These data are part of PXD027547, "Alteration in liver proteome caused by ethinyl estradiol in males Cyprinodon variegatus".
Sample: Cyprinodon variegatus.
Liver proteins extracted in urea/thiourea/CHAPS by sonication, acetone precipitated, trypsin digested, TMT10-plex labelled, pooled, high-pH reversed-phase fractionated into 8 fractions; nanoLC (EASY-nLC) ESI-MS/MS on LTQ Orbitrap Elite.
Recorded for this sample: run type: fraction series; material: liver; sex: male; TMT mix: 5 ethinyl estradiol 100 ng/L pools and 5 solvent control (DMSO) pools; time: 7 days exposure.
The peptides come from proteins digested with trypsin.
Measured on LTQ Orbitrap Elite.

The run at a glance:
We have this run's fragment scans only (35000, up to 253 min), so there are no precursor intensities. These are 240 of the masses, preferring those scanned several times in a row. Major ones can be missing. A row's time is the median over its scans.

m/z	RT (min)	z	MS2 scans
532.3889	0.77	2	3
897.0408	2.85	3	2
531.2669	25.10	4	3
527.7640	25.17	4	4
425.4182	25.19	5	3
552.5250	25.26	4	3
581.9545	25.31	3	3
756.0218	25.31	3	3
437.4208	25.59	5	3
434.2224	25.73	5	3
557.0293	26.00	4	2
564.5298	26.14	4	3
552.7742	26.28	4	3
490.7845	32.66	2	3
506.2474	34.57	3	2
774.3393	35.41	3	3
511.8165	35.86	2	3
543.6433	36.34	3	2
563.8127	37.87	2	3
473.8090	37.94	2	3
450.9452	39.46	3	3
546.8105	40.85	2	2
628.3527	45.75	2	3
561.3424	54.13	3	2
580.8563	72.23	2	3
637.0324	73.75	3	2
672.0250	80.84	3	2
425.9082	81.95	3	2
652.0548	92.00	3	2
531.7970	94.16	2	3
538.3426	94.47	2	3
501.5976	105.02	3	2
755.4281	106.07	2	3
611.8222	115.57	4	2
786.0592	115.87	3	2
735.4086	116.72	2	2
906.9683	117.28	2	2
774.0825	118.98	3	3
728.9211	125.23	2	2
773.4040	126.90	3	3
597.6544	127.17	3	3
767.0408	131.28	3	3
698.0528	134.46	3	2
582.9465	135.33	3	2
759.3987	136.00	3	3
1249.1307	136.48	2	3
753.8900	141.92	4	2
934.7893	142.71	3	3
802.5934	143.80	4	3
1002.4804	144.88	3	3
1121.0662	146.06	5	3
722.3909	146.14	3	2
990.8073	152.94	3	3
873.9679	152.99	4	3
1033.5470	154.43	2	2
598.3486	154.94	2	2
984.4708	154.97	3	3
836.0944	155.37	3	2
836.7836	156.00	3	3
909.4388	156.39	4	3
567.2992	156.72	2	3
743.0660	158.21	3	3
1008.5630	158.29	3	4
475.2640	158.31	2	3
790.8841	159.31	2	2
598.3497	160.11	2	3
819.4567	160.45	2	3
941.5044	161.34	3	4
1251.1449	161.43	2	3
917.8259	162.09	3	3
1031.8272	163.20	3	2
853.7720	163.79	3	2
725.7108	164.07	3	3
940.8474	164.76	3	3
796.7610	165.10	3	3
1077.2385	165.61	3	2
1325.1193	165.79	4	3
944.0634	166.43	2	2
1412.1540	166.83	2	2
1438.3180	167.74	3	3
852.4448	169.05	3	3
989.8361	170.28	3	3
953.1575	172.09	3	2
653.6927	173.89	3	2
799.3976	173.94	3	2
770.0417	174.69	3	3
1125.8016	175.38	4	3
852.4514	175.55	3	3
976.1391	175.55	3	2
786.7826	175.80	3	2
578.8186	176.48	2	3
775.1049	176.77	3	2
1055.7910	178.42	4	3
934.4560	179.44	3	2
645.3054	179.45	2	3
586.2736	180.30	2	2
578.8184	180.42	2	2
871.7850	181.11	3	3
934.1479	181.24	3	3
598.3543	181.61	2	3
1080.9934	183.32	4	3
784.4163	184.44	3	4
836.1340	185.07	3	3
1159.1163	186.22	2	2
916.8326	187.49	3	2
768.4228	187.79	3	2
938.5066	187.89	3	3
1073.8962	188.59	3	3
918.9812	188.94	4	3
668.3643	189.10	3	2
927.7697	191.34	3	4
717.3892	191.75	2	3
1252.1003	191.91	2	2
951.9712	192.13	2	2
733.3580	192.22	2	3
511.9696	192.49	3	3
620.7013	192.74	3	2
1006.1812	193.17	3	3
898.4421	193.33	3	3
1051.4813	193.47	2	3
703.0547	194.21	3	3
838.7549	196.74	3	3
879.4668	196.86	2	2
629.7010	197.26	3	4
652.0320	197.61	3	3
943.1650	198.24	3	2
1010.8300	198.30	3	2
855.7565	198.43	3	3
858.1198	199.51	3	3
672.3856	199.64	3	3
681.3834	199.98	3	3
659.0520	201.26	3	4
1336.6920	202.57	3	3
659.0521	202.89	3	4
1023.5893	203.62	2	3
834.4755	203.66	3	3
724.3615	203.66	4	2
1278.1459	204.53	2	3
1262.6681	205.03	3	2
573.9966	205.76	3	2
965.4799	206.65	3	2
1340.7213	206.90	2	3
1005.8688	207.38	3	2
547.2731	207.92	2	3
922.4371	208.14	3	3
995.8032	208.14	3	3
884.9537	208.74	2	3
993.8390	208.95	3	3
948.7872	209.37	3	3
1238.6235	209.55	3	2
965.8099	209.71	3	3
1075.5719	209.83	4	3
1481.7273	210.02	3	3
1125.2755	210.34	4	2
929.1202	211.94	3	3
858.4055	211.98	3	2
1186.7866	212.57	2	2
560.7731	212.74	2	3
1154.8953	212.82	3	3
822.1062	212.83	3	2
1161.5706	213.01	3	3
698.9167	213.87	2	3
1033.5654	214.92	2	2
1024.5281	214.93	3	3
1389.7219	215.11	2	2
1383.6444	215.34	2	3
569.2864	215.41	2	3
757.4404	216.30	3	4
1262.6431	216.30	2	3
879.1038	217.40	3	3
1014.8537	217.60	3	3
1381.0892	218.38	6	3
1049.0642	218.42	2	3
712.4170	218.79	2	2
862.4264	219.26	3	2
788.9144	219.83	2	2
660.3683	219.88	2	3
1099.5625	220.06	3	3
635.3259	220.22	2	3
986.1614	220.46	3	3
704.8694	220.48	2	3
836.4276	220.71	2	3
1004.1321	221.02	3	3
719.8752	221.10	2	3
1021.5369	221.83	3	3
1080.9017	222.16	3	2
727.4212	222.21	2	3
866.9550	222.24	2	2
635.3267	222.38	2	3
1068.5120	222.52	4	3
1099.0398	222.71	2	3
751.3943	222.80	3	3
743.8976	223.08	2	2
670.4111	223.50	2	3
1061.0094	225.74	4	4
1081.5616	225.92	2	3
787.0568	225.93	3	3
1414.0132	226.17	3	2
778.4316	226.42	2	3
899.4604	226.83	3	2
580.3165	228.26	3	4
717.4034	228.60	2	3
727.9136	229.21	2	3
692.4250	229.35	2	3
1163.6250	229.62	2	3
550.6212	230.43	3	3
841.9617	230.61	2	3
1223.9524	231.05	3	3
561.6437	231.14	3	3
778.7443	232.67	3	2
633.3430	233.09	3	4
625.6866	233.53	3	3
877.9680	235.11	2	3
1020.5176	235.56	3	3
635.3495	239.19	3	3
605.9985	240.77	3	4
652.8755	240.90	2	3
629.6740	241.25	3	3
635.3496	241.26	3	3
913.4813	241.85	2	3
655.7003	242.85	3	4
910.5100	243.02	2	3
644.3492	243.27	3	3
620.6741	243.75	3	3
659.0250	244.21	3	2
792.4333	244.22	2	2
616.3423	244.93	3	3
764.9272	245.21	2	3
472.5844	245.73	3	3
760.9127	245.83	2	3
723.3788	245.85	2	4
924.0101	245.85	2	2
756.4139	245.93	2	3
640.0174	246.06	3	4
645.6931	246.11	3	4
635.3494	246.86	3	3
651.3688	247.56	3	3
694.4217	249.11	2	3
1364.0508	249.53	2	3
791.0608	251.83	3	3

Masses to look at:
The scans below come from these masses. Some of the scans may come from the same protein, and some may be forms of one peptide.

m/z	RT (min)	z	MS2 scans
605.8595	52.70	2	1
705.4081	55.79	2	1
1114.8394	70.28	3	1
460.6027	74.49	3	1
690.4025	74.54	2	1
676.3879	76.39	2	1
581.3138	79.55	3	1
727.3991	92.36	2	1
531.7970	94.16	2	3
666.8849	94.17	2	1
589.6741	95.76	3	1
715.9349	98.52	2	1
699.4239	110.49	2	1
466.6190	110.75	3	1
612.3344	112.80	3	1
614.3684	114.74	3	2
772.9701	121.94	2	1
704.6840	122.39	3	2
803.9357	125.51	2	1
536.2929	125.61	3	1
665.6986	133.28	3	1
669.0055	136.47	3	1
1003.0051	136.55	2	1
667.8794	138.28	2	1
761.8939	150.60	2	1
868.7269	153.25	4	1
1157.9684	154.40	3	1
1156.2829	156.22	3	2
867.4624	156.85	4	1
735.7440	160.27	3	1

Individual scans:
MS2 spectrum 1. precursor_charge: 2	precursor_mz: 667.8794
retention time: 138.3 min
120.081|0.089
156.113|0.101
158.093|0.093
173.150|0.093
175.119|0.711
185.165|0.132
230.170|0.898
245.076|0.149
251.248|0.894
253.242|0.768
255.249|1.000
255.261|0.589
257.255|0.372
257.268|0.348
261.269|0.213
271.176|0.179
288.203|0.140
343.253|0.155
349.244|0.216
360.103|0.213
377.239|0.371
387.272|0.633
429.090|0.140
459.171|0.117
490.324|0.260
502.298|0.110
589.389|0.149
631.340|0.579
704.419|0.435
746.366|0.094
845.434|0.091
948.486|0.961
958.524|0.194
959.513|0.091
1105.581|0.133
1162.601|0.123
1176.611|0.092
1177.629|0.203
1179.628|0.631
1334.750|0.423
Identified fragments:
y1 175.12
y2 288.20
y3 387.27
y4 502.30
y5 631.34
y6 746.37
y7 845.43
y8 958.52
b1 377.24
b2 490.32
b3 589.39
b4 704.42
b6 948.49
y1-NH3 158.09
y2-NH3 271.18
a1 349.24
precursor 1334.75
internal DE 245.08
internal DED 360.10
internal VDED 459.17
immonium F 120.08
intact tag 230.17
Call: [+229.1629]-FLVDEDVLR
Probability correct: 0.99
Source protein: Hydroxysteroid dehydrogenase-like protein 2 (A0A3Q2CZ52)

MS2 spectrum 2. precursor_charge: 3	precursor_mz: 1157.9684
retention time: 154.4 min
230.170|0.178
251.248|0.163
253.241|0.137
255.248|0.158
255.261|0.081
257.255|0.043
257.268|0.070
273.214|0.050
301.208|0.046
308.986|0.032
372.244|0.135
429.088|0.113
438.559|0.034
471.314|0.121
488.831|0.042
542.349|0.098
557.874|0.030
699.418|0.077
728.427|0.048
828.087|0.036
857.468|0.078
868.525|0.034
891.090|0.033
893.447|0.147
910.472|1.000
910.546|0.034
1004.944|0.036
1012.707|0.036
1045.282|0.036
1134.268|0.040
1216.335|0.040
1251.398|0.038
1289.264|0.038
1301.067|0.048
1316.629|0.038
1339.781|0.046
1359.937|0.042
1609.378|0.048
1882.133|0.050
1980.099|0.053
Identified fragments:
y8 910.47
b1 301.21
b2 372.24
b3 471.31
b4 542.35
b5 728.43
b6 857.47
y8-NH3 893.45
a1 273.21
intact tag 230.17
Call: [+229.1629]-AAVAWEPNK[+229.1629]PLVIEEIEVDPPQANEVR
Probability correct: 0.90
Source protein: Alcohol dehydrogenase 1 (A0A3Q2D7Y6)

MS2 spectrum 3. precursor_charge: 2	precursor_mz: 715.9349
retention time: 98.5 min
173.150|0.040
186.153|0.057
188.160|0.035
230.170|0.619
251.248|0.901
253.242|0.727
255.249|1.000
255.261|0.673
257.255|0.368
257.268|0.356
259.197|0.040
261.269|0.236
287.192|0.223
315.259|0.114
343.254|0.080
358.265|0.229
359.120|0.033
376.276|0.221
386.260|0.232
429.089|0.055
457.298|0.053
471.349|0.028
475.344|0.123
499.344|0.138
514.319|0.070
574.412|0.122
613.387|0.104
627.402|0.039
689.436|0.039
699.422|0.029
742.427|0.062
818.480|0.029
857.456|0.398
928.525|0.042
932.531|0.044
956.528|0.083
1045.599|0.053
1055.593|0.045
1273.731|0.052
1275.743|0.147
Identified fragments:
y1 376.28
y2 475.34
y3 574.41
y4 689.44
y5 818.48
y6 932.53
y7 1045.60
b1 287.19
b2 386.26
b3 499.34
b4 613.39
b5 742.43
b6 857.46
b7 956.53
b8 1055.59
a1 259.20
a2 358.27
a3 471.35
a7 928.53
internal NED 359.12
intact tag 230.17
Call: [+229.1629]-GVLNEDVVK[+229.1629]
Probability correct: 0.99
Source protein: Hydroxysteroid dehydrogenase-like protein 2 (A0A3Q2CZ52)

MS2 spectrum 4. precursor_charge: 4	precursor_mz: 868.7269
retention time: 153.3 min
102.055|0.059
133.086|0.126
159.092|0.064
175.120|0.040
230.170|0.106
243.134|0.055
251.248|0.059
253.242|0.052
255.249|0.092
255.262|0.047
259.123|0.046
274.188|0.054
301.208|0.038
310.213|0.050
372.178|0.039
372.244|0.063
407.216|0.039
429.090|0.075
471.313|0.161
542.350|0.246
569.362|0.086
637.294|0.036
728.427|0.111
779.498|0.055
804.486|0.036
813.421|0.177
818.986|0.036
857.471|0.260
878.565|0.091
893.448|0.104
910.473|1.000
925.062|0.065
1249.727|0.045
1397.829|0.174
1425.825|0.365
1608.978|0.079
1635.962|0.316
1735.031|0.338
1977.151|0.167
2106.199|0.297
Same neutral mass as scan 2, in a different charge state. The peaks in common include that scan's b1, b2, b3, b4, b5, b6 and y8.
Identified fragments:
y1 175.12
y2 274.19
y7 813.42
y7++ 407.22
y8 910.47
b1 301.21
b2 372.24
b3 471.31
b4 542.35
b5 728.43
b6 857.47
b9 1425.83
b11 1635.96
b12 1735.03
b14 1977.15
b15 2106.20
y8-NH3 893.45
a9 1397.83
internal IE 243.13
internal PLV 310.21
internal IEE 372.18
internal PNK[+229.1629] 569.36
internal PPQANE 637.29
internal PNK[+229.1629]PL 779.50
internal PNK[+229.1629]PLV 878.57
immonium E 102.06
immonium W 159.09
intact tag 230.17
Call: [+229.1629]-AAVAWEPNK[+229.1629]PLVIEEIEVDPPQANEVR
Probability correct: 0.99
Source protein: Alcohol dehydrogenase 1 (A0A3Q2D7Y6)

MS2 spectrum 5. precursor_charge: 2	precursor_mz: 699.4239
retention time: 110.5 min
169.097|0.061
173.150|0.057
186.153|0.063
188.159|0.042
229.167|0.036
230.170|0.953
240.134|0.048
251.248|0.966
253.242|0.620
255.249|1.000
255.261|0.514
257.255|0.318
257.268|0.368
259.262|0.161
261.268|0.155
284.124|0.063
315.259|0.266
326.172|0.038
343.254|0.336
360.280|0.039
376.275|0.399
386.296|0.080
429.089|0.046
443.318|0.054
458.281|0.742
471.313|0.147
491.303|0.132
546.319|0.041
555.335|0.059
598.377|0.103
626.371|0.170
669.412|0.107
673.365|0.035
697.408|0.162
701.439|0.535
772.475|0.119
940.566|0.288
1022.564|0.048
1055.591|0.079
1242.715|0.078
Identified fragments:
y1 376.28
y2 491.30
y4 701.44
y5 772.48
y7 940.57
y8 1055.59
b1 343.25
b2 458.28
b3 555.34
b4 626.37
b5 697.41
b8 1022.56
a1 315.26
a4 598.38
a5 669.41
internal PAA 240.13
internal DPA 284.12
internal PLD 326.17
intact tag 230.17
Call: [+229.1629]-IDPAAPLDK[+229.1629]
Probability correct: 0.99
Source protein: Alcohol dehydrogenase 1 (A0A3Q2D7Y6)

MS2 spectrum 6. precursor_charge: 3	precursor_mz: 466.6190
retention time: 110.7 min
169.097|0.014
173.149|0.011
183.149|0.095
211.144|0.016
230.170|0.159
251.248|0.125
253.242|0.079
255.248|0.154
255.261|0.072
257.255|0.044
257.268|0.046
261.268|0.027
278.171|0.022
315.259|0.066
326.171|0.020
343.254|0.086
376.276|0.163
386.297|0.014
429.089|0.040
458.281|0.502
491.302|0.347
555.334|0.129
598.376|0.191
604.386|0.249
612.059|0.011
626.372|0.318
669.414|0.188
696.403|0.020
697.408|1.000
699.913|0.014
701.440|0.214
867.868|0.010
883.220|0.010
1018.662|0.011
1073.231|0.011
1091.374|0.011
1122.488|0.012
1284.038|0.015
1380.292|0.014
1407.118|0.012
Same neutral mass as scan 5, at another charge and at about the same time. The peaks in common include that scan's b1, b2, b3, b4, b5, y1, y2 and y4.
Identified fragments:
y1 376.28
y2 491.30
y3 604.39
y4 701.44
b1 343.25
b2 458.28
b3 555.33
b4 626.37
b5 697.41
a1 315.26
a4 598.38
a5 669.41
internal PA 169.10
internal PL-CO 183.15
internal PL 211.14
internal PLD 326.17
intact tag 230.17
Call: [+229.1629]-IDPAAPLDK[+229.1629]
Probability correct: 0.99
Source protein: Alcohol dehydrogenase 1 (A0A3Q2D7Y6)

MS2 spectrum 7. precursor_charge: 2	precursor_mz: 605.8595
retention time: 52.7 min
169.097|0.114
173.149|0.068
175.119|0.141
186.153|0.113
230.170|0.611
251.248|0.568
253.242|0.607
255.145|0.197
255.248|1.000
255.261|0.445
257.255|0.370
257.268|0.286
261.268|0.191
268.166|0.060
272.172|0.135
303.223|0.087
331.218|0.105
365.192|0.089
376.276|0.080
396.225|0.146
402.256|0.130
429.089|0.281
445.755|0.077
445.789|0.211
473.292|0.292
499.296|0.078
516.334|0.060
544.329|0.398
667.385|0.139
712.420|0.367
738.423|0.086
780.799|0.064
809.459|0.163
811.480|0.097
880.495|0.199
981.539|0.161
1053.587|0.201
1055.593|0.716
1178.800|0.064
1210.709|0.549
Identified fragments:
y1 175.12
y2 272.17
y4 499.30
y6 667.39
y7 738.42
y8 809.46
y9 880.50
b1 331.22
b2 402.26
b3 473.29
b4 544.33
b6 712.42
b7 811.48
y2-NH3 255.15
a1 303.22
a4 516.33
precursor 1210.71
internal PAV 268.17
internal PAVQ 396.23
intact tag 230.17
Call: [+229.1629]-TAAAPAVQPR
Probability correct: 0.99
Source protein: Succinate dehydrogenase [ubiquinone] iron-sulfur subunit, mitochondrial (A0A3Q2DIZ9)

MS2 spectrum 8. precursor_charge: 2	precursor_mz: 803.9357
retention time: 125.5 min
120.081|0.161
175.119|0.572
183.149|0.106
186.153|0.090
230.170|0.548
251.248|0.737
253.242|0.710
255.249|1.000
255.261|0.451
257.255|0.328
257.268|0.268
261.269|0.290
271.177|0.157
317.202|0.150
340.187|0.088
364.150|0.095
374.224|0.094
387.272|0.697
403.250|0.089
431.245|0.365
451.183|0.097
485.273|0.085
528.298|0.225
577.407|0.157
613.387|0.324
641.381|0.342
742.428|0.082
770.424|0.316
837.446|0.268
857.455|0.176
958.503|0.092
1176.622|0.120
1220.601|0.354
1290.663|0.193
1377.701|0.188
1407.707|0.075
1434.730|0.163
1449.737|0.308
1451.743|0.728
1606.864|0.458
Identified fragments:
y1 175.12
y3 387.27
y7 837.45
y10 1176.62
y12 1290.66
b1 317.20
b2 374.22
b3 431.25
b4 528.30
b5 641.38
b6 770.42
b7 857.46
b8 958.50
b10 1220.60
y2-NH3 271.18
y4-NH3 485.27
a3 403.25
a5 613.39
a6 742.43
precursor 1606.86
internal PIE 340.19
internal TFD 364.15
internal STFD 451.18
immonium F 120.08
intact tag 230.17
Call: [+229.1629]-SGGPIESTFDVIR
Probability correct: 0.99
Source protein: Hydroxysteroid dehydrogenase-like protein 2 (A0A3Q2CZ52)

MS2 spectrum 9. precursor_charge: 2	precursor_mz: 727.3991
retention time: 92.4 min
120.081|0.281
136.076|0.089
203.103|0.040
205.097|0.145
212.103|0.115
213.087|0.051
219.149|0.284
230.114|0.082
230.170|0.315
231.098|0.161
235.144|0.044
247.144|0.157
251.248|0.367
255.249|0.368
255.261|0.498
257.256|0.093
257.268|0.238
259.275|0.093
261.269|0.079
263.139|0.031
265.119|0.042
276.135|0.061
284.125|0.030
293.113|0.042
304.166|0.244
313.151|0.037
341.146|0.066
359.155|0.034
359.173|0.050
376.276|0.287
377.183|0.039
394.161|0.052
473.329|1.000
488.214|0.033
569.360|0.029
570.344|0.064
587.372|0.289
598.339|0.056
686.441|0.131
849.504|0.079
Identified fragments:
y1 376.28
y2 473.33
y3 587.37
y4 686.44
y5 849.50
b2 247.14
b3 304.17
y3-H2O 569.36
y3-NH3 570.34
a2 219.15
internal TE-CO 203.10
internal FG 205.10
internal NP 212.10
internal TE-H2O 213.09
internal GAT 230.11
internal TE 231.10
internal YV-CO 235.14
internal YV 263.14
internal EY-CO 265.12
internal FGA 276.14
internal EY 293.11
internal GATE 359.16
internal YVN 377.18
internal TEY 394.16
immonium F 120.08
immonium Y 136.08
intact tag 230.17
Call: VFGATEYVNPK[+229.1629]
Probability correct: 0.99
Source protein: Alcohol dehydrogenase 1 (A0A3Q2D7Y6)

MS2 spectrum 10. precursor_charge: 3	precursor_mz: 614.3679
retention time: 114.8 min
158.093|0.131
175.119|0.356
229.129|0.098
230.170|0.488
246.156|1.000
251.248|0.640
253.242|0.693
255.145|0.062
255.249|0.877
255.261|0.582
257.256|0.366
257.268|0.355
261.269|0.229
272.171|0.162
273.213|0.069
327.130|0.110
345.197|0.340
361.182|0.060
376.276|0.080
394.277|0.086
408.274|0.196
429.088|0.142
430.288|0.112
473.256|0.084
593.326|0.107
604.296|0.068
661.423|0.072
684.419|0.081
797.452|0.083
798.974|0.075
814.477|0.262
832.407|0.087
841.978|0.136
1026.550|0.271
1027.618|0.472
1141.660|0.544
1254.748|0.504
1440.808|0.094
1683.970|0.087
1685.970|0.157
Identified fragments:
y1 175.12
y2 246.16
y3 361.18
y7 814.48
y9 1026.55
b1 345.20
b3++ 408.27
b5 1027.62
b6 1141.66
b7 1254.75
b8++ 684.42
y1-NH3 158.09
y2-NH3 229.13
y7-NH3 797.45
a2 430.29
internal PDN 327.13
intact tag 230.17
Call: [+229.1629]-DIK[+229.1629]PDNLLLDAR
Probability correct: 0.99
Source protein: non-specific serine/threonine protein kinase (A0A3Q2DLC3)

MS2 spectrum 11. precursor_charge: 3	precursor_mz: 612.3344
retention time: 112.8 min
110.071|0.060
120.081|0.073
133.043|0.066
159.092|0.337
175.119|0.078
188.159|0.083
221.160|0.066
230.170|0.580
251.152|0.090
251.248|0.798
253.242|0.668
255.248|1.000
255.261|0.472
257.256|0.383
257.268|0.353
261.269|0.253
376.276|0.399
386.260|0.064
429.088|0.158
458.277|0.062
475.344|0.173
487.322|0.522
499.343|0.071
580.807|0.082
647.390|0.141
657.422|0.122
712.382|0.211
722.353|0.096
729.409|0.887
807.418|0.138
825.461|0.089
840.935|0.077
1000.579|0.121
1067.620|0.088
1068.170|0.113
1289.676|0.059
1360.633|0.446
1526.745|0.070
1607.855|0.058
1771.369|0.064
Identified fragments:
y1 376.28
y2 475.34
y4 647.39
y5 807.42
b2++ 251.15
b4 729.41
b9 1360.63
b4-NH3 712.38
b5-NH3 825.46
immonium C(cam) 133.04
immonium W 159.09
intact tag 230.17
Call: [+229.1629]-DRLDLWC[+57.0215]GDVK[+229.1629]
Probability correct: 0.99
Source protein: 26S proteasome non-ATPase regulatory subunit 13 (A0A3Q2CC38)

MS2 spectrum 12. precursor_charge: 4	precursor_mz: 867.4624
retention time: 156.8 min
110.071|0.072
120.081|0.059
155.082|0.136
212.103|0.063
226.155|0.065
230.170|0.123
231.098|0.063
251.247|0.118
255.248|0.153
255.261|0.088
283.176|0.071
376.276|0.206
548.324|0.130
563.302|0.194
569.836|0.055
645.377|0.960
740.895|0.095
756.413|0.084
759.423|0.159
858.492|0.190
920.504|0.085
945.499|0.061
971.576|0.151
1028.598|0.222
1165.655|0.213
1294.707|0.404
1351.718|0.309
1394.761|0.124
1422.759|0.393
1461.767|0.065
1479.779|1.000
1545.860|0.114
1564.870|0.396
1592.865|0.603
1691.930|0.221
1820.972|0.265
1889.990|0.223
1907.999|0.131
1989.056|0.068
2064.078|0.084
Identified fragments:
y1 376.28
y3 548.32
y4 645.38
y6 920.50
b3 563.30
b5 759.42
b6 858.49
b7 971.58
b8 1028.60
b9 1165.66
b10 1294.71
b11 1351.72
b12 1422.76
b13 1479.78
b14 1592.87
b15 1691.93
b16 1820.97
b17 1908.00
b19 2064.08
y5-NH3 756.41
b13-H2O 1461.77
b17-H2O 1889.99
b17-H2O++ 945.50
b18-H2O 1989.06
a12 1394.76
a14 1564.87
internal GP 155.08
internal GPG 212.10
internal TE 231.10
immonium H 110.07
immonium F 120.08
intact tag 230.17
Call: [+229.1629]-EGFPVVLGHEGAGIVESVGPGVTEFQPGDK[+229.1629]
Probability correct: 0.99
Source protein: Alcohol dehydrogenase 1 (A0A3Q2D7Y6)

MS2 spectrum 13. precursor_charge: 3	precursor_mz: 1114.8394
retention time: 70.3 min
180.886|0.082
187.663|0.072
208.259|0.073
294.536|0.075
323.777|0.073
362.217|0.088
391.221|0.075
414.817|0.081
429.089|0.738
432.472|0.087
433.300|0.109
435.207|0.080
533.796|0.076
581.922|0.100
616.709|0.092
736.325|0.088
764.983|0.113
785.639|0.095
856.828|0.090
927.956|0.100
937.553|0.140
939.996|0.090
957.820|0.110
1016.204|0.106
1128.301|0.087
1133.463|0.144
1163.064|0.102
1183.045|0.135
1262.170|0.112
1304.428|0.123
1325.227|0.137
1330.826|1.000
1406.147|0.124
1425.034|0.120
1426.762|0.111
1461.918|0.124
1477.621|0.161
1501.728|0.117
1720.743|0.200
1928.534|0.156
Identified fragments: none
Call: no peptide assigned

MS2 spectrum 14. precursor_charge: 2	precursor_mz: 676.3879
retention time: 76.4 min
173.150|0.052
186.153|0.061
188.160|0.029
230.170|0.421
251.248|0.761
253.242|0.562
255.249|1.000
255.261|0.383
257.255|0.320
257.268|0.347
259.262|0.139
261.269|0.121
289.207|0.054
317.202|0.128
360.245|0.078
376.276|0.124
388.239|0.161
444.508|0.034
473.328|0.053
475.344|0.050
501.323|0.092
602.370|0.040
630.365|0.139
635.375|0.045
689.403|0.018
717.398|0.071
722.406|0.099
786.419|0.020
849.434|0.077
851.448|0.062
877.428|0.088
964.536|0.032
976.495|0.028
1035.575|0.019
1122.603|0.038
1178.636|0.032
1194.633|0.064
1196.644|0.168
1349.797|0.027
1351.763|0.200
Identified fragments:
y1 376.28
y2 475.34
y3 635.38
y4 722.41
y5 851.45
y6 964.54
y7 1035.58
b1 317.20
b2 388.24
b3 501.32
b4 630.37
b5 717.40
b6 877.43
b7 976.50
a1 289.21
a2 360.25
a3 473.33
a4 602.37
a5 689.40
a6 849.43
precursor 1351.76
intact tag 230.17
Call: [+229.1629]-SALESC[+57.0215]VK[+229.1629]
Probability correct: 0.99
Source protein: Alcohol dehydrogenase 1 (A0A3Q2D7Y6)

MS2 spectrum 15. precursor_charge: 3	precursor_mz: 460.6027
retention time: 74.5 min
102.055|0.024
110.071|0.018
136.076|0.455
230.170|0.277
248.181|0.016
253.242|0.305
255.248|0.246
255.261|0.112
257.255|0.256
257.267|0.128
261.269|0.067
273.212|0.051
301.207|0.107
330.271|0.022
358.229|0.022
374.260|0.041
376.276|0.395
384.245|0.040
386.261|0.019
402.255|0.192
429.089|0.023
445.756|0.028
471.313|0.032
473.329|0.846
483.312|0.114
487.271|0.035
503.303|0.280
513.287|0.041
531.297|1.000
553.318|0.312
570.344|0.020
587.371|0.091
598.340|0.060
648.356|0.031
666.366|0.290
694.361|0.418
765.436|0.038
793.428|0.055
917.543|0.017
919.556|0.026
Relative to scan 9, the neutral mass is about 74.00 Da lighter. Shared peaks include scan 9's y1, y2 and y3.
Identified fragments:
y1 376.28
y2 473.33
y3 587.37
b1 301.21
b2 402.26
b3 531.30
b4 694.36
b5 793.43
y3-NH3 570.34
b2-H2O 384.25
b3-H2O 513.29
a1 273.21
a2 374.26
a3 503.30
a4 666.37
a5 765.44
immonium E 102.06
immonium Y 136.08
intact tag 230.17
Call: [+229.1629]-ATEYVNPK[+229.1629]
Probability correct: 0.99
Source protein: Alcohol dehydrogenase 1 (A0A3Q2D7Y6)

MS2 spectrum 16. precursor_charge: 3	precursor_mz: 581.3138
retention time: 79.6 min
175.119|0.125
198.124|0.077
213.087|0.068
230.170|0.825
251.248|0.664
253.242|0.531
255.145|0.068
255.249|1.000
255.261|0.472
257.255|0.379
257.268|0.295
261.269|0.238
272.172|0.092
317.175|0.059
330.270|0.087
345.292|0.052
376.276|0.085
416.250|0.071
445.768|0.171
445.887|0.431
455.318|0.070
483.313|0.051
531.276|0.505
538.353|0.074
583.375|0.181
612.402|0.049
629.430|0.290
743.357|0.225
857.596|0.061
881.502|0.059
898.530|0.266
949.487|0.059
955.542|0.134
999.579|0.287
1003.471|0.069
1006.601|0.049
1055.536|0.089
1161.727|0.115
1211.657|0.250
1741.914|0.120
Identified fragments:
y1 175.12
y2 272.17
y3 629.43
y6 898.53
y7 999.58
y9 1211.66
b1 416.25
b2 531.28
b4 743.36
y2-NH3 255.15
y3-NH3 612.40
y6-NH3 881.50
intact tag 230.17
Call: [+229.1629]-WDPDTPGDK[+229.1629]PR
Probability correct: 0.99
Source protein: Succinate dehydrogenase [ubiquinone] iron-sulfur subunit, mitochondrial (A0A3Q2DIZ9)

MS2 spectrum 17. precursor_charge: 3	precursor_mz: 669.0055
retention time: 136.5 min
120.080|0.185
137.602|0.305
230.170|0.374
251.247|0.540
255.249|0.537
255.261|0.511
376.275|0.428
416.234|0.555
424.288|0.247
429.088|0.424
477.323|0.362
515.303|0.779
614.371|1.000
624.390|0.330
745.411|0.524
Identified fragments:
y1 376.28
y2 477.32
y3 624.39
b2 416.23
b3 515.30
b4 614.37
b5 745.41
immonium F 120.08
intact tag 230.17
Call: [+229.1629]-ADVVMTMDSSDFTK[+229.1629]
Probability correct: 0.99
Source protein: Hydroxysteroid dehydrogenase-like protein 2 (A0A3Q2CZ52)

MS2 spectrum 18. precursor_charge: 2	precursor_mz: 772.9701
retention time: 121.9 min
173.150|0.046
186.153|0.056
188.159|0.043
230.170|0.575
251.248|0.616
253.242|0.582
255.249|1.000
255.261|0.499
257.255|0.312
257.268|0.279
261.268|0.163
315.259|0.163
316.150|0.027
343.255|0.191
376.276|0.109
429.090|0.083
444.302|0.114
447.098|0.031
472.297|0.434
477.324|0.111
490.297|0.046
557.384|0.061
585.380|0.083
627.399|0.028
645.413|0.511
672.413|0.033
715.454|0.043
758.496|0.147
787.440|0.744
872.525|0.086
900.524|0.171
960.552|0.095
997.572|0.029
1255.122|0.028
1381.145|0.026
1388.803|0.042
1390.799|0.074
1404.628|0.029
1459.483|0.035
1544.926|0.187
Identified fragments:
y1 376.28
y2 477.32
y4 645.41
y5 758.50
y7 960.55
b1 343.26
b2 472.30
b3 585.38
b4 672.41
b5 787.44
b6 900.52
b7 997.57
y4-H2O 627.40
a1 315.26
a2 444.30
a3 557.38
a6 872.53
precursor 1544.93
internal ISD 316.15
intact tag 230.17
Call: [+229.1629]-LEISDLPATK[+229.1629]
Probability correct: 0.99
Source protein: 26S proteasome non-ATPase regulatory subunit 13 (A0A3Q2CC38)

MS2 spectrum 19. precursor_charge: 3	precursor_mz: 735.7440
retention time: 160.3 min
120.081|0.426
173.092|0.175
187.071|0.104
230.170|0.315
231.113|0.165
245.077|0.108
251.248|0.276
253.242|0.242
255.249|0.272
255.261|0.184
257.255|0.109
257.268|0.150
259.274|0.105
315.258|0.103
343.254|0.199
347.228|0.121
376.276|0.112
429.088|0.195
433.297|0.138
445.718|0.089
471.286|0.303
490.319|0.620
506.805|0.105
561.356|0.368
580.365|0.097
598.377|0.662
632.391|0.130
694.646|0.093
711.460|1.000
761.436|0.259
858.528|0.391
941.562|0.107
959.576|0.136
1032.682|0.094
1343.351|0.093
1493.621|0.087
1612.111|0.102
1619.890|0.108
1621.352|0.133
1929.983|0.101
Identified fragments:
y1 376.28
y2 433.30
y3 490.32
y4 561.36
y5 632.39
y6 761.44
b1 343.25
b4 598.38
b5 711.46
b6 858.53
b7 959.58
b4-H2O 580.37
b7-H2O 941.56
a1 315.26
internal TA 173.09
internal AD 187.07
internal DE 245.08
immonium F 120.08
intact tag 230.17
Call: [+229.1629]-LPGTIFTAADEVEAAGGK[+229.1629]
Probability correct: 0.99
Source protein: Hydroxysteroid dehydrogenase-like protein 2 (A0A3Q2CZ52)

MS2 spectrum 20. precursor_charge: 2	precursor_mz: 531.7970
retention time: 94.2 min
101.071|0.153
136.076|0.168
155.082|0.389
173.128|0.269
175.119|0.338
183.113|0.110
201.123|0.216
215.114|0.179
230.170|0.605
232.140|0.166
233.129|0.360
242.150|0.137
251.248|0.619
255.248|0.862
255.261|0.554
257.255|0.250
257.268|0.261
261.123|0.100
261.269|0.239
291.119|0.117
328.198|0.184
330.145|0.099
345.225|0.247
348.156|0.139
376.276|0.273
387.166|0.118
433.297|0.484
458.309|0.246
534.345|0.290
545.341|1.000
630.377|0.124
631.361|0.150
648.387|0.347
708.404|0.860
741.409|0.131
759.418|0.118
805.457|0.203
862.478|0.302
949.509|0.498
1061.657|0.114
Identified fragments:
y1 376.28
y2 433.30
y3 534.35
y4 648.39
y4-H2O 630.38
y4-NH3 631.36
y5-NH3 759.42
immonium Q 101.07
intact tag 230.17
Call: [+42.0106]-MLQNTGK[+229.1629]
Probability correct: 0.80
Source protein: Hydroxysteroid dehydrogenase-like protein 2 (A0A3Q2CZ52), if the peptide is right

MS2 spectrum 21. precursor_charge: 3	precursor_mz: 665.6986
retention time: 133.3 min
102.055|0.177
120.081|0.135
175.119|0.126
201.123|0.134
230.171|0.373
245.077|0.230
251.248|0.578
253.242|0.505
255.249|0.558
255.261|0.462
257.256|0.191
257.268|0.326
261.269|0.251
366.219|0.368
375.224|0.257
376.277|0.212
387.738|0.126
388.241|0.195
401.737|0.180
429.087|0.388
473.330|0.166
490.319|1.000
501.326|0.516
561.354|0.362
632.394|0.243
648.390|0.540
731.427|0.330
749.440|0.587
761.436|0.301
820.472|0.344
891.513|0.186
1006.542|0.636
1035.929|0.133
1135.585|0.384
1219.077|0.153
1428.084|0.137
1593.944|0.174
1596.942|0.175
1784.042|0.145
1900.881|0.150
Against scan 19, this peptide measures about 210.14 Da lighter. Recurring here: scan 19's y1, y3, y4, y5 and y6. Moved by the same mass: that scan's b4 to 388.24 (b2 here), b5 to 501.33 (b3 here), b6 to 648.39 (b4 here), b7 to 749.44 (b5 here).
Identified fragments:
y1 376.28
y3 490.32
y4 561.35
y5 632.39
y6 761.44
b2 388.24
b3 501.33
b4 648.39
b5 749.44
b6 820.47
b7 891.51
b8 1006.54
b9 1135.59
b5-H2O 731.43
a3 473.33
internal DE 245.08
immonium E 102.06
immonium F 120.08
intact tag 230.17
Call: [+229.1629]-GTIFTAADEVEAAGGK[+229.1629]
Probability correct: 0.99
Source protein: Hydroxysteroid dehydrogenase-like protein 2 (A0A3Q2CZ52)

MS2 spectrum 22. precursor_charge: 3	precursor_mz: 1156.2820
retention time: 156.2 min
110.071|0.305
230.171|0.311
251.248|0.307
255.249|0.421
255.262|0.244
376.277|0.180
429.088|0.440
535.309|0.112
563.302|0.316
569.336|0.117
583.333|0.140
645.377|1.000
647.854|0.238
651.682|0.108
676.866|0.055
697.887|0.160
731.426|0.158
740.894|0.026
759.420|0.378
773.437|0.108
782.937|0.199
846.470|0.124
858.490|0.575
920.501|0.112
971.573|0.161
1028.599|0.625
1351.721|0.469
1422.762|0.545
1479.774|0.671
Same neutral mass as scan 12, in a different charge state. The peaks in common include that scan's b7, b8, b11, b12, b13, y1, y4 and y6.
Identified fragments:
y1 376.28
y4 645.38
y5 773.44
y6 920.50
b3 563.30
b5 759.42
b6 858.49
b7 971.57
b8 1028.60
b9++ 583.33
b10++ 647.85
b11 1351.72
b12 1422.76
b13 1479.77
b15++ 846.47
a3 535.31
a5 731.43
immonium H 110.07
intact tag 230.17
Call: [+229.1629]-EGFPVVLGHEGAGIVESVGPGVTEFQPGDK[+229.1629]
Probability correct: 0.99
Source protein: Alcohol dehydrogenase 1 (A0A3Q2D7Y6)

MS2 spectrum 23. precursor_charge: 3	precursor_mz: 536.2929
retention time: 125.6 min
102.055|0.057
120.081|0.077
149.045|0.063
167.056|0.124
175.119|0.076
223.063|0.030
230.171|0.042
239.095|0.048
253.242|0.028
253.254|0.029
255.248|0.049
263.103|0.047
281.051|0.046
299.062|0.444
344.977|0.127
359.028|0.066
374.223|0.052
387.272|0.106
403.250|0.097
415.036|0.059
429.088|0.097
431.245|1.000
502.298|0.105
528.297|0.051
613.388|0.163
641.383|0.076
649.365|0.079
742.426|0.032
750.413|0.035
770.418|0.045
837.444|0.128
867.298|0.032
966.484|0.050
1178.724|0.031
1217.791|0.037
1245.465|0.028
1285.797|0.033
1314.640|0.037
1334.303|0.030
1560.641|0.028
Same neutral mass as scan 8, in a different charge state and at about the same time. Shared peaks include scan 8's b2, b3, b4, b5, b6, y1, y3 and y7.
Identified fragments:
y1 175.12
y3 387.27
y4 502.30
y5 649.37
y6 750.41
y7 837.44
y8 966.48
b2 374.22
b3 431.25
b4 528.30
b5 641.38
b6 770.42
a3 403.25
a5 613.39
a6 742.43
internal FD 263.10
immonium E 102.06
immonium F 120.08
intact tag 230.17
Call: [+229.1629]-SGGPIESTFDVIR
Probability correct: 0.99
Source protein: Hydroxysteroid dehydrogenase-like protein 2 (A0A3Q2CZ52)

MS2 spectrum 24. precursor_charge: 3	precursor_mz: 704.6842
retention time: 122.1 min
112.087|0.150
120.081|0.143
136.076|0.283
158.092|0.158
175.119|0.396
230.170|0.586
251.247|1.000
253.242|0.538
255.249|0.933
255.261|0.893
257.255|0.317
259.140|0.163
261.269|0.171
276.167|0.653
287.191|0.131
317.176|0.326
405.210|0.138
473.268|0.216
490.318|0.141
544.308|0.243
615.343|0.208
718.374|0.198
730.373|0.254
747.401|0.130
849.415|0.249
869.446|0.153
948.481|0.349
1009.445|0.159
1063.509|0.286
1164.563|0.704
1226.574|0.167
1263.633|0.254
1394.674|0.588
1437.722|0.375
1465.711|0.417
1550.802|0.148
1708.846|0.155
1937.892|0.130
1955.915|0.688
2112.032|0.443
Identified fragments:
y1 175.12
y2 276.17
y3 405.21
y6 718.37
y7 849.42
y8 948.48
y9 1063.51
y10 1226.57
b1 287.19
b2 473.27
b3 544.31
b4 615.34
b5 730.37
b8 1164.56
b9 1263.63
b10 1394.67
b11 1465.71
y1-NH3 158.09
y2-NH3 259.14
b6-NH3 869.45
a11 1437.72
precursor 2112.03
immonium R-NH3 112.09
immonium Y 136.08
intact tag 230.17
Call: [+229.1629]-GWAADRYDVMALEETR
Probability correct: 0.99
Source protein: Alcohol dehydrogenase 1 (A0A3Q2D7Y6)

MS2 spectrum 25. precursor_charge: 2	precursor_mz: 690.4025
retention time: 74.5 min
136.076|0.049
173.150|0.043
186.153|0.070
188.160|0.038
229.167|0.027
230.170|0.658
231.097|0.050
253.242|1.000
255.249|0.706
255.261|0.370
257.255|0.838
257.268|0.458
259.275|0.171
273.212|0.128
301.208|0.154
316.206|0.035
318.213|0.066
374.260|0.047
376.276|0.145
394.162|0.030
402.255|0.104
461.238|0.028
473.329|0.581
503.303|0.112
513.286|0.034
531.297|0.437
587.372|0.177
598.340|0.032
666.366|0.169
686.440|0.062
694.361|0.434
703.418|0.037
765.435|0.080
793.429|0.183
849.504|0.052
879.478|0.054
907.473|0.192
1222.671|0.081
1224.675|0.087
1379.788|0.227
Same neutral mass as scan 15, at another charge and at about the same time. Recurring here: that scan's b1, b2, b3, b4, b5, y1, y2 and y3.
Identified fragments:
y1 376.28
y2 473.33
y3 587.37
y4 686.44
y5 849.50
b1 301.21
b2 402.26
b3 531.30
b4 694.36
b5 793.43
b6 907.47
b3-H2O 513.29
a1 273.21
a2 374.26
a3 503.30
a4 666.37
a5 765.44
a6 879.48
precursor 1379.79
internal TEY 394.16
immonium Y 136.08
intact tag 230.17
Call: [+229.1629]-ATEYVNPK[+229.1629]
Probability correct: 0.99
Source protein: Alcohol dehydrogenase 1 (A0A3Q2D7Y6)

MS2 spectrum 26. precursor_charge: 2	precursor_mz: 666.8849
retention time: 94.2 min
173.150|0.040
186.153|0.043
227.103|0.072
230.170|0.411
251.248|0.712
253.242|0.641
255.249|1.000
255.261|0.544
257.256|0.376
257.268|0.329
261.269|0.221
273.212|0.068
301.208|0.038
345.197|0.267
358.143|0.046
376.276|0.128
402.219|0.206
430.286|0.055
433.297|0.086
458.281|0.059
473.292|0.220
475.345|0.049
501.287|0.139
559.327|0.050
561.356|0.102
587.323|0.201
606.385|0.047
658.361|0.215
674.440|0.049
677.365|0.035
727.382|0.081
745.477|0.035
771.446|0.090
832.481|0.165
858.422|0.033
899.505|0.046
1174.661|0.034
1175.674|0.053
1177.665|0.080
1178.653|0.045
Identified fragments:
y1 376.28
y2 475.35
y3 606.39
y5 832.48
b1 345.20
b2 402.22
b3 501.29
b5 727.38
b6 858.42
a3 473.29
internal PEM 358.14
intact tag 230.17
Call: [+229.1629]-DGVPEMVK[+229.1629]
Probability correct: 0.99
Source protein: Alcohol dehydrogenase 1 (A0A3Q2D7Y6)

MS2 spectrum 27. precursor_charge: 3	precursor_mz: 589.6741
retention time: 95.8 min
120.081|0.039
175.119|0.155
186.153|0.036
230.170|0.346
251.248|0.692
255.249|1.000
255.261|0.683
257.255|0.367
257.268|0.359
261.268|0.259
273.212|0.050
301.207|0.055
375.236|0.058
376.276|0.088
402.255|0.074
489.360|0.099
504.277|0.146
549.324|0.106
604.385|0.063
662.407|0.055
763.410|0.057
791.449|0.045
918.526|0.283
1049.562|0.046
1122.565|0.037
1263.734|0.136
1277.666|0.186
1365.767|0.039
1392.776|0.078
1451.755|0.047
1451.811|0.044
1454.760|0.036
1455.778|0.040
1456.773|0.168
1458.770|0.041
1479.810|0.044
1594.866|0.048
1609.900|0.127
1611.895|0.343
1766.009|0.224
Identified fragments:
y1 175.12
y3 375.24
y4 504.28
y9 1365.77
b1 301.21
b2 402.26
b3 549.32
b4 662.41
b5 791.45
b7 1263.73
b8 1392.78
b9 1479.81
a1 273.21
a9 1451.81
immonium F 120.08
intact tag 230.17
Call: [+229.1629]-ATFLEK[+229.1629]DESIR
Probability correct: 0.99
Source protein: Ubiquitin carboxyl-terminal hydrolase (A0A3Q2GR27)

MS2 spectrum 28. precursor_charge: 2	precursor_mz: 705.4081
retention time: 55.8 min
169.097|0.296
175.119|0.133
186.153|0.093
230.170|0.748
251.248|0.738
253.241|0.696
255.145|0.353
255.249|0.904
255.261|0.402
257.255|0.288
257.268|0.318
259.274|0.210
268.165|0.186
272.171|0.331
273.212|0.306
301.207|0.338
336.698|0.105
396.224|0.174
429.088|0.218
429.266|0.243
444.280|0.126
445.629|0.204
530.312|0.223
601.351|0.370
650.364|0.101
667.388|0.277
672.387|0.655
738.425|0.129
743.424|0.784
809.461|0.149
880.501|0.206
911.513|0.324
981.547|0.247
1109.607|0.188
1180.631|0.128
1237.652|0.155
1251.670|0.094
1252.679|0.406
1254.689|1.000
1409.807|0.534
Compared with scan 7, the neutral mass is about 199.10 Da heavier. Recurring here: that scan's y1, y2, y6, y7, y8 and y9. Moved by the same mass: scan 7's b1 to 530.31 (b3 here), b2 to 601.35 (b4 here), b3 to 672.39 (b5 here), b4 to 743.42 (b6 here), b6 to 911.51 (b8 here).
Identified fragments:
y1 175.12
y2 272.17
y6 667.39
y7 738.43
y8 809.46
y9 880.50
y10 981.55
y11 1109.61
b1 301.21
b2 429.27
b3 530.31
b4 601.35
b5 672.39
b6 743.42
b8 911.51
y2-NH3 255.15
y6-NH3 650.36
a1 273.21
precursor 1409.81
internal AP 169.10
internal PAV 268.17
internal PAVQ 396.22
intact tag 230.17
Call: [+229.1629]-AQTAAAPAVQPR
Probability correct: 0.99
Source protein: Succinate dehydrogenase [ubiquinone] iron-sulfur subunit, mitochondrial (A0A3Q2DIZ9)

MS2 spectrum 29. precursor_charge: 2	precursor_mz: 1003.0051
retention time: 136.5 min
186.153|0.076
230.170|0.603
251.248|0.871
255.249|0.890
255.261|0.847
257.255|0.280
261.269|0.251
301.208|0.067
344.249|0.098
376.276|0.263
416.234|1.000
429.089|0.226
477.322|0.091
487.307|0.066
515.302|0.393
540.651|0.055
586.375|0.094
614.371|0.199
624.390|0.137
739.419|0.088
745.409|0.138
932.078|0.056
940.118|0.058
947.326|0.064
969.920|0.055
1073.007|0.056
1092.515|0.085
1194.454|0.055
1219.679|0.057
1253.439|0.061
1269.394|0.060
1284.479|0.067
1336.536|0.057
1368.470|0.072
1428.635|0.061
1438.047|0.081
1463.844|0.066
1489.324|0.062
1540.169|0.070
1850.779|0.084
Same neutral mass as scan 17, in a different charge state and at about the same time. Shared peaks include scan 17's b2, b3, b4, b5, y1, y2 and y3.
Identified fragments:
y1 376.28
y2 477.32
y3 624.39
y4 739.42
b1 301.21
b2 416.23
b3 515.30
b4 614.37
b5 745.41
b8 1092.52
a3 487.31
a4 586.38
intact tag 230.17
Call: [+229.1629]-ADVVMTMDSSDFTK[+229.1629]
Probability correct: 0.99
Source protein: Hydroxysteroid dehydrogenase-like protein 2 (A0A3Q2CZ52)

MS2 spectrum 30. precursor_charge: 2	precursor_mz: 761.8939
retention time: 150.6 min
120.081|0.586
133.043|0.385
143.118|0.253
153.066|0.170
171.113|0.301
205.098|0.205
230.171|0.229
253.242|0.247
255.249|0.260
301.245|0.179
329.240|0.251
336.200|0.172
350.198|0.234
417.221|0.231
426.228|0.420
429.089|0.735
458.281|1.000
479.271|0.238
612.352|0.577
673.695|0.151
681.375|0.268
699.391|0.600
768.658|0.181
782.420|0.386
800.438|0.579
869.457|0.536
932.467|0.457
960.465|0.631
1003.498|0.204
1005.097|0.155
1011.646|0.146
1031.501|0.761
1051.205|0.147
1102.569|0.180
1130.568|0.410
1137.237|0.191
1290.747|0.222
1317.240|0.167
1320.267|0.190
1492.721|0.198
Identified fragments:
b1 329.24
b2 458.28
b4 612.35
b5 699.39
b6 800.44
b7 960.47
b8 1031.50
b9 1130.57
y2-H2O 171.11
b5-H2O 681.38
b6-H2O 782.42
a1 301.25
a7 932.47
a9 1102.57
internal FG 205.10
immonium F 120.08
immonium C(cam) 133.04
intact tag 230.17
Call: [+229.1629]-VEPGSTC[+57.0215]AVFGLG
Probability correct: 0.99
Source protein: Alcohol dehydrogenase 1 (A0A3Q2D7Y6)

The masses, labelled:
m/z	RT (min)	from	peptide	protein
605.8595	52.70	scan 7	[+229.1629]-TAAAPAVQPR	Succinate dehydrogenase [ubiquinone] iron-sulfur subunit, mitochondrial (A0A3Q2DIZ9)
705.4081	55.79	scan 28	[+229.1629]-AQTAAAPAVQPR	Succinate dehydrogenase [ubiquinone] iron-sulfur subunit, mitochondrial (A0A3Q2DIZ9)
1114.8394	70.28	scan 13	not assigned	-
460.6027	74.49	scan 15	[+229.1629]-ATEYVNPK[+229.1629]	Alcohol dehydrogenase 1 (A0A3Q2D7Y6)
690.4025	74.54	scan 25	[+229.1629]-ATEYVNPK[+229.1629]	Alcohol dehydrogenase 1 (A0A3Q2D7Y6)
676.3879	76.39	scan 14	[+229.1629]-SALESC[+57.0215]VK[+229.1629]	Alcohol dehydrogenase 1 (A0A3Q2D7Y6)
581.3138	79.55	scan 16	[+229.1629]-WDPDTPGDK[+229.1629]PR	Succinate dehydrogenase [ubiquinone] iron-sulfur subunit, mitochondrial (A0A3Q2DIZ9)
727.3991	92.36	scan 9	VFGATEYVNPK[+229.1629]	Alcohol dehydrogenase 1 (A0A3Q2D7Y6)
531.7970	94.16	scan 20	[+42.0106]-MLQNTGK[+229.1629] (uncertain)	Hydroxysteroid dehydrogenase-like protein 2 (A0A3Q2CZ52), if the peptide is right
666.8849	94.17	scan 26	[+229.1629]-DGVPEMVK[+229.1629]	Alcohol dehydrogenase 1 (A0A3Q2D7Y6)
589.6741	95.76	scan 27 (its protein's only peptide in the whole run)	[+229.1629]-ATFLEK[+229.1629]DESIR	Ubiquitin carboxyl-terminal hydrolase (A0A3Q2GR27) (rests on one peptide)
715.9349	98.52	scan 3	[+229.1629]-GVLNEDVVK[+229.1629]	Hydroxysteroid dehydrogenase-like protein 2 (A0A3Q2CZ52)
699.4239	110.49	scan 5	[+229.1629]-IDPAAPLDK[+229.1629]	Alcohol dehydrogenase 1 (A0A3Q2D7Y6)
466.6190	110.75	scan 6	[+229.1629]-IDPAAPLDK[+229.1629]	Alcohol dehydrogenase 1 (A0A3Q2D7Y6)
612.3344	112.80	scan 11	[+229.1629]-DRLDLWC[+57.0215]GDVK[+229.1629]	26S proteasome non-ATPase regulatory subunit 13 (A0A3Q2CC38)
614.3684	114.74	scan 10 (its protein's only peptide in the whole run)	[+229.1629]-DIK[+229.1629]PDNLLLDAR	non-specific serine/threonine protein kinase (A0A3Q2DLC3) (rests on one peptide)
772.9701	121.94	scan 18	[+229.1629]-LEISDLPATK[+229.1629]	26S proteasome non-ATPase regulatory subunit 13 (A0A3Q2CC38)
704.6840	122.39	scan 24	[+229.1629]-GWAADRYDVMALEETR	Alcohol dehydrogenase 1 (A0A3Q2D7Y6)
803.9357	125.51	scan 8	[+229.1629]-SGGPIESTFDVIR	Hydroxysteroid dehydrogenase-like protein 2 (A0A3Q2CZ52)
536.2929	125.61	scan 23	[+229.1629]-SGGPIESTFDVIR	Hydroxysteroid dehydrogenase-like protein 2 (A0A3Q2CZ52)
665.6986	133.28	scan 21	[+229.1629]-GTIFTAADEVEAAGGK[+229.1629]	Hydroxysteroid dehydrogenase-like protein 2 (A0A3Q2CZ52)
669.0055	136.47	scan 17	[+229.1629]-ADVVMTMDSSDFTK[+229.1629]	Hydroxysteroid dehydrogenase-like protein 2 (A0A3Q2CZ52)
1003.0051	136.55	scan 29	[+229.1629]-ADVVMTMDSSDFTK[+229.1629]	Hydroxysteroid dehydrogenase-like protein 2 (A0A3Q2CZ52)
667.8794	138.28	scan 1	[+229.1629]-FLVDEDVLR	Hydroxysteroid dehydrogenase-like protein 2 (A0A3Q2CZ52)
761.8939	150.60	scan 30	[+229.1629]-VEPGSTC[+57.0215]AVFGLG	Alcohol dehydrogenase 1 (A0A3Q2D7Y6)
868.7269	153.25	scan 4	[+229.1629]-AAVAWEPNK[+229.1629]PLVIEEIEVDPPQANEVR	Alcohol dehydrogenase 1 (A0A3Q2D7Y6)
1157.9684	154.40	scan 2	[+229.1629]-AAVAWEPNK[+229.1629]PLVIEEIEVDPPQANEVR	Alcohol dehydrogenase 1 (A0A3Q2D7Y6)
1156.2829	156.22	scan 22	[+229.1629]-EGFPVVLGHEGAGIVESVGPGVTEFQPGDK[+229.1629]	Alcohol dehydrogenase 1 (A0A3Q2D7Y6)
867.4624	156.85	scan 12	[+229.1629]-EGFPVVLGHEGAGIVESVGPGVTEFQPGDK[+229.1629]	Alcohol dehydrogenase 1 (A0A3Q2D7Y6)
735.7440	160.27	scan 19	[+229.1629]-LPGTIFTAADEVEAAGGK[+229.1629]	Hydroxysteroid dehydrogenase-like protein 2 (A0A3Q2CZ52)

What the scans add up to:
- Scans 1, 3, 8, 17, 19, 21, 23 and 29: 6 peptides of Hydroxysteroid dehydrogenase-like protein 2 (A0A3Q2CZ52). These scans cover residues 50-67, 242-250, 304-325 and 363-376 of its 417 residues. Scan 20 may belong here too.
- Scans 2, 4, 5, 6, 9, 12, 14, 15, 22, 24, 25, 26 and 30: 9 peptides of Alcohol dehydrogenase 1 (A0A3Q2D7Y6). These scans cover residues 12-38, 61-90, 116-131, 162-170, 191-203, 236-246, 279-286 and 327-334 of its 378 residues.
- Scans 7, 16 and 28: 3 peptides of Succinate dehydrogenase [ubiquinone] iron-sulfur subunit, mitochondrial (A0A3Q2DIZ9). These scans cover residues 29-40 and 49-59 of its 283 residues.
- Scans 11 and 18: 2 peptides of 26S proteasome non-ATPase regulatory subunit 13 (A0A3Q2CC38). These scans cover residues 125-134 and 353-363 of its 378 residues.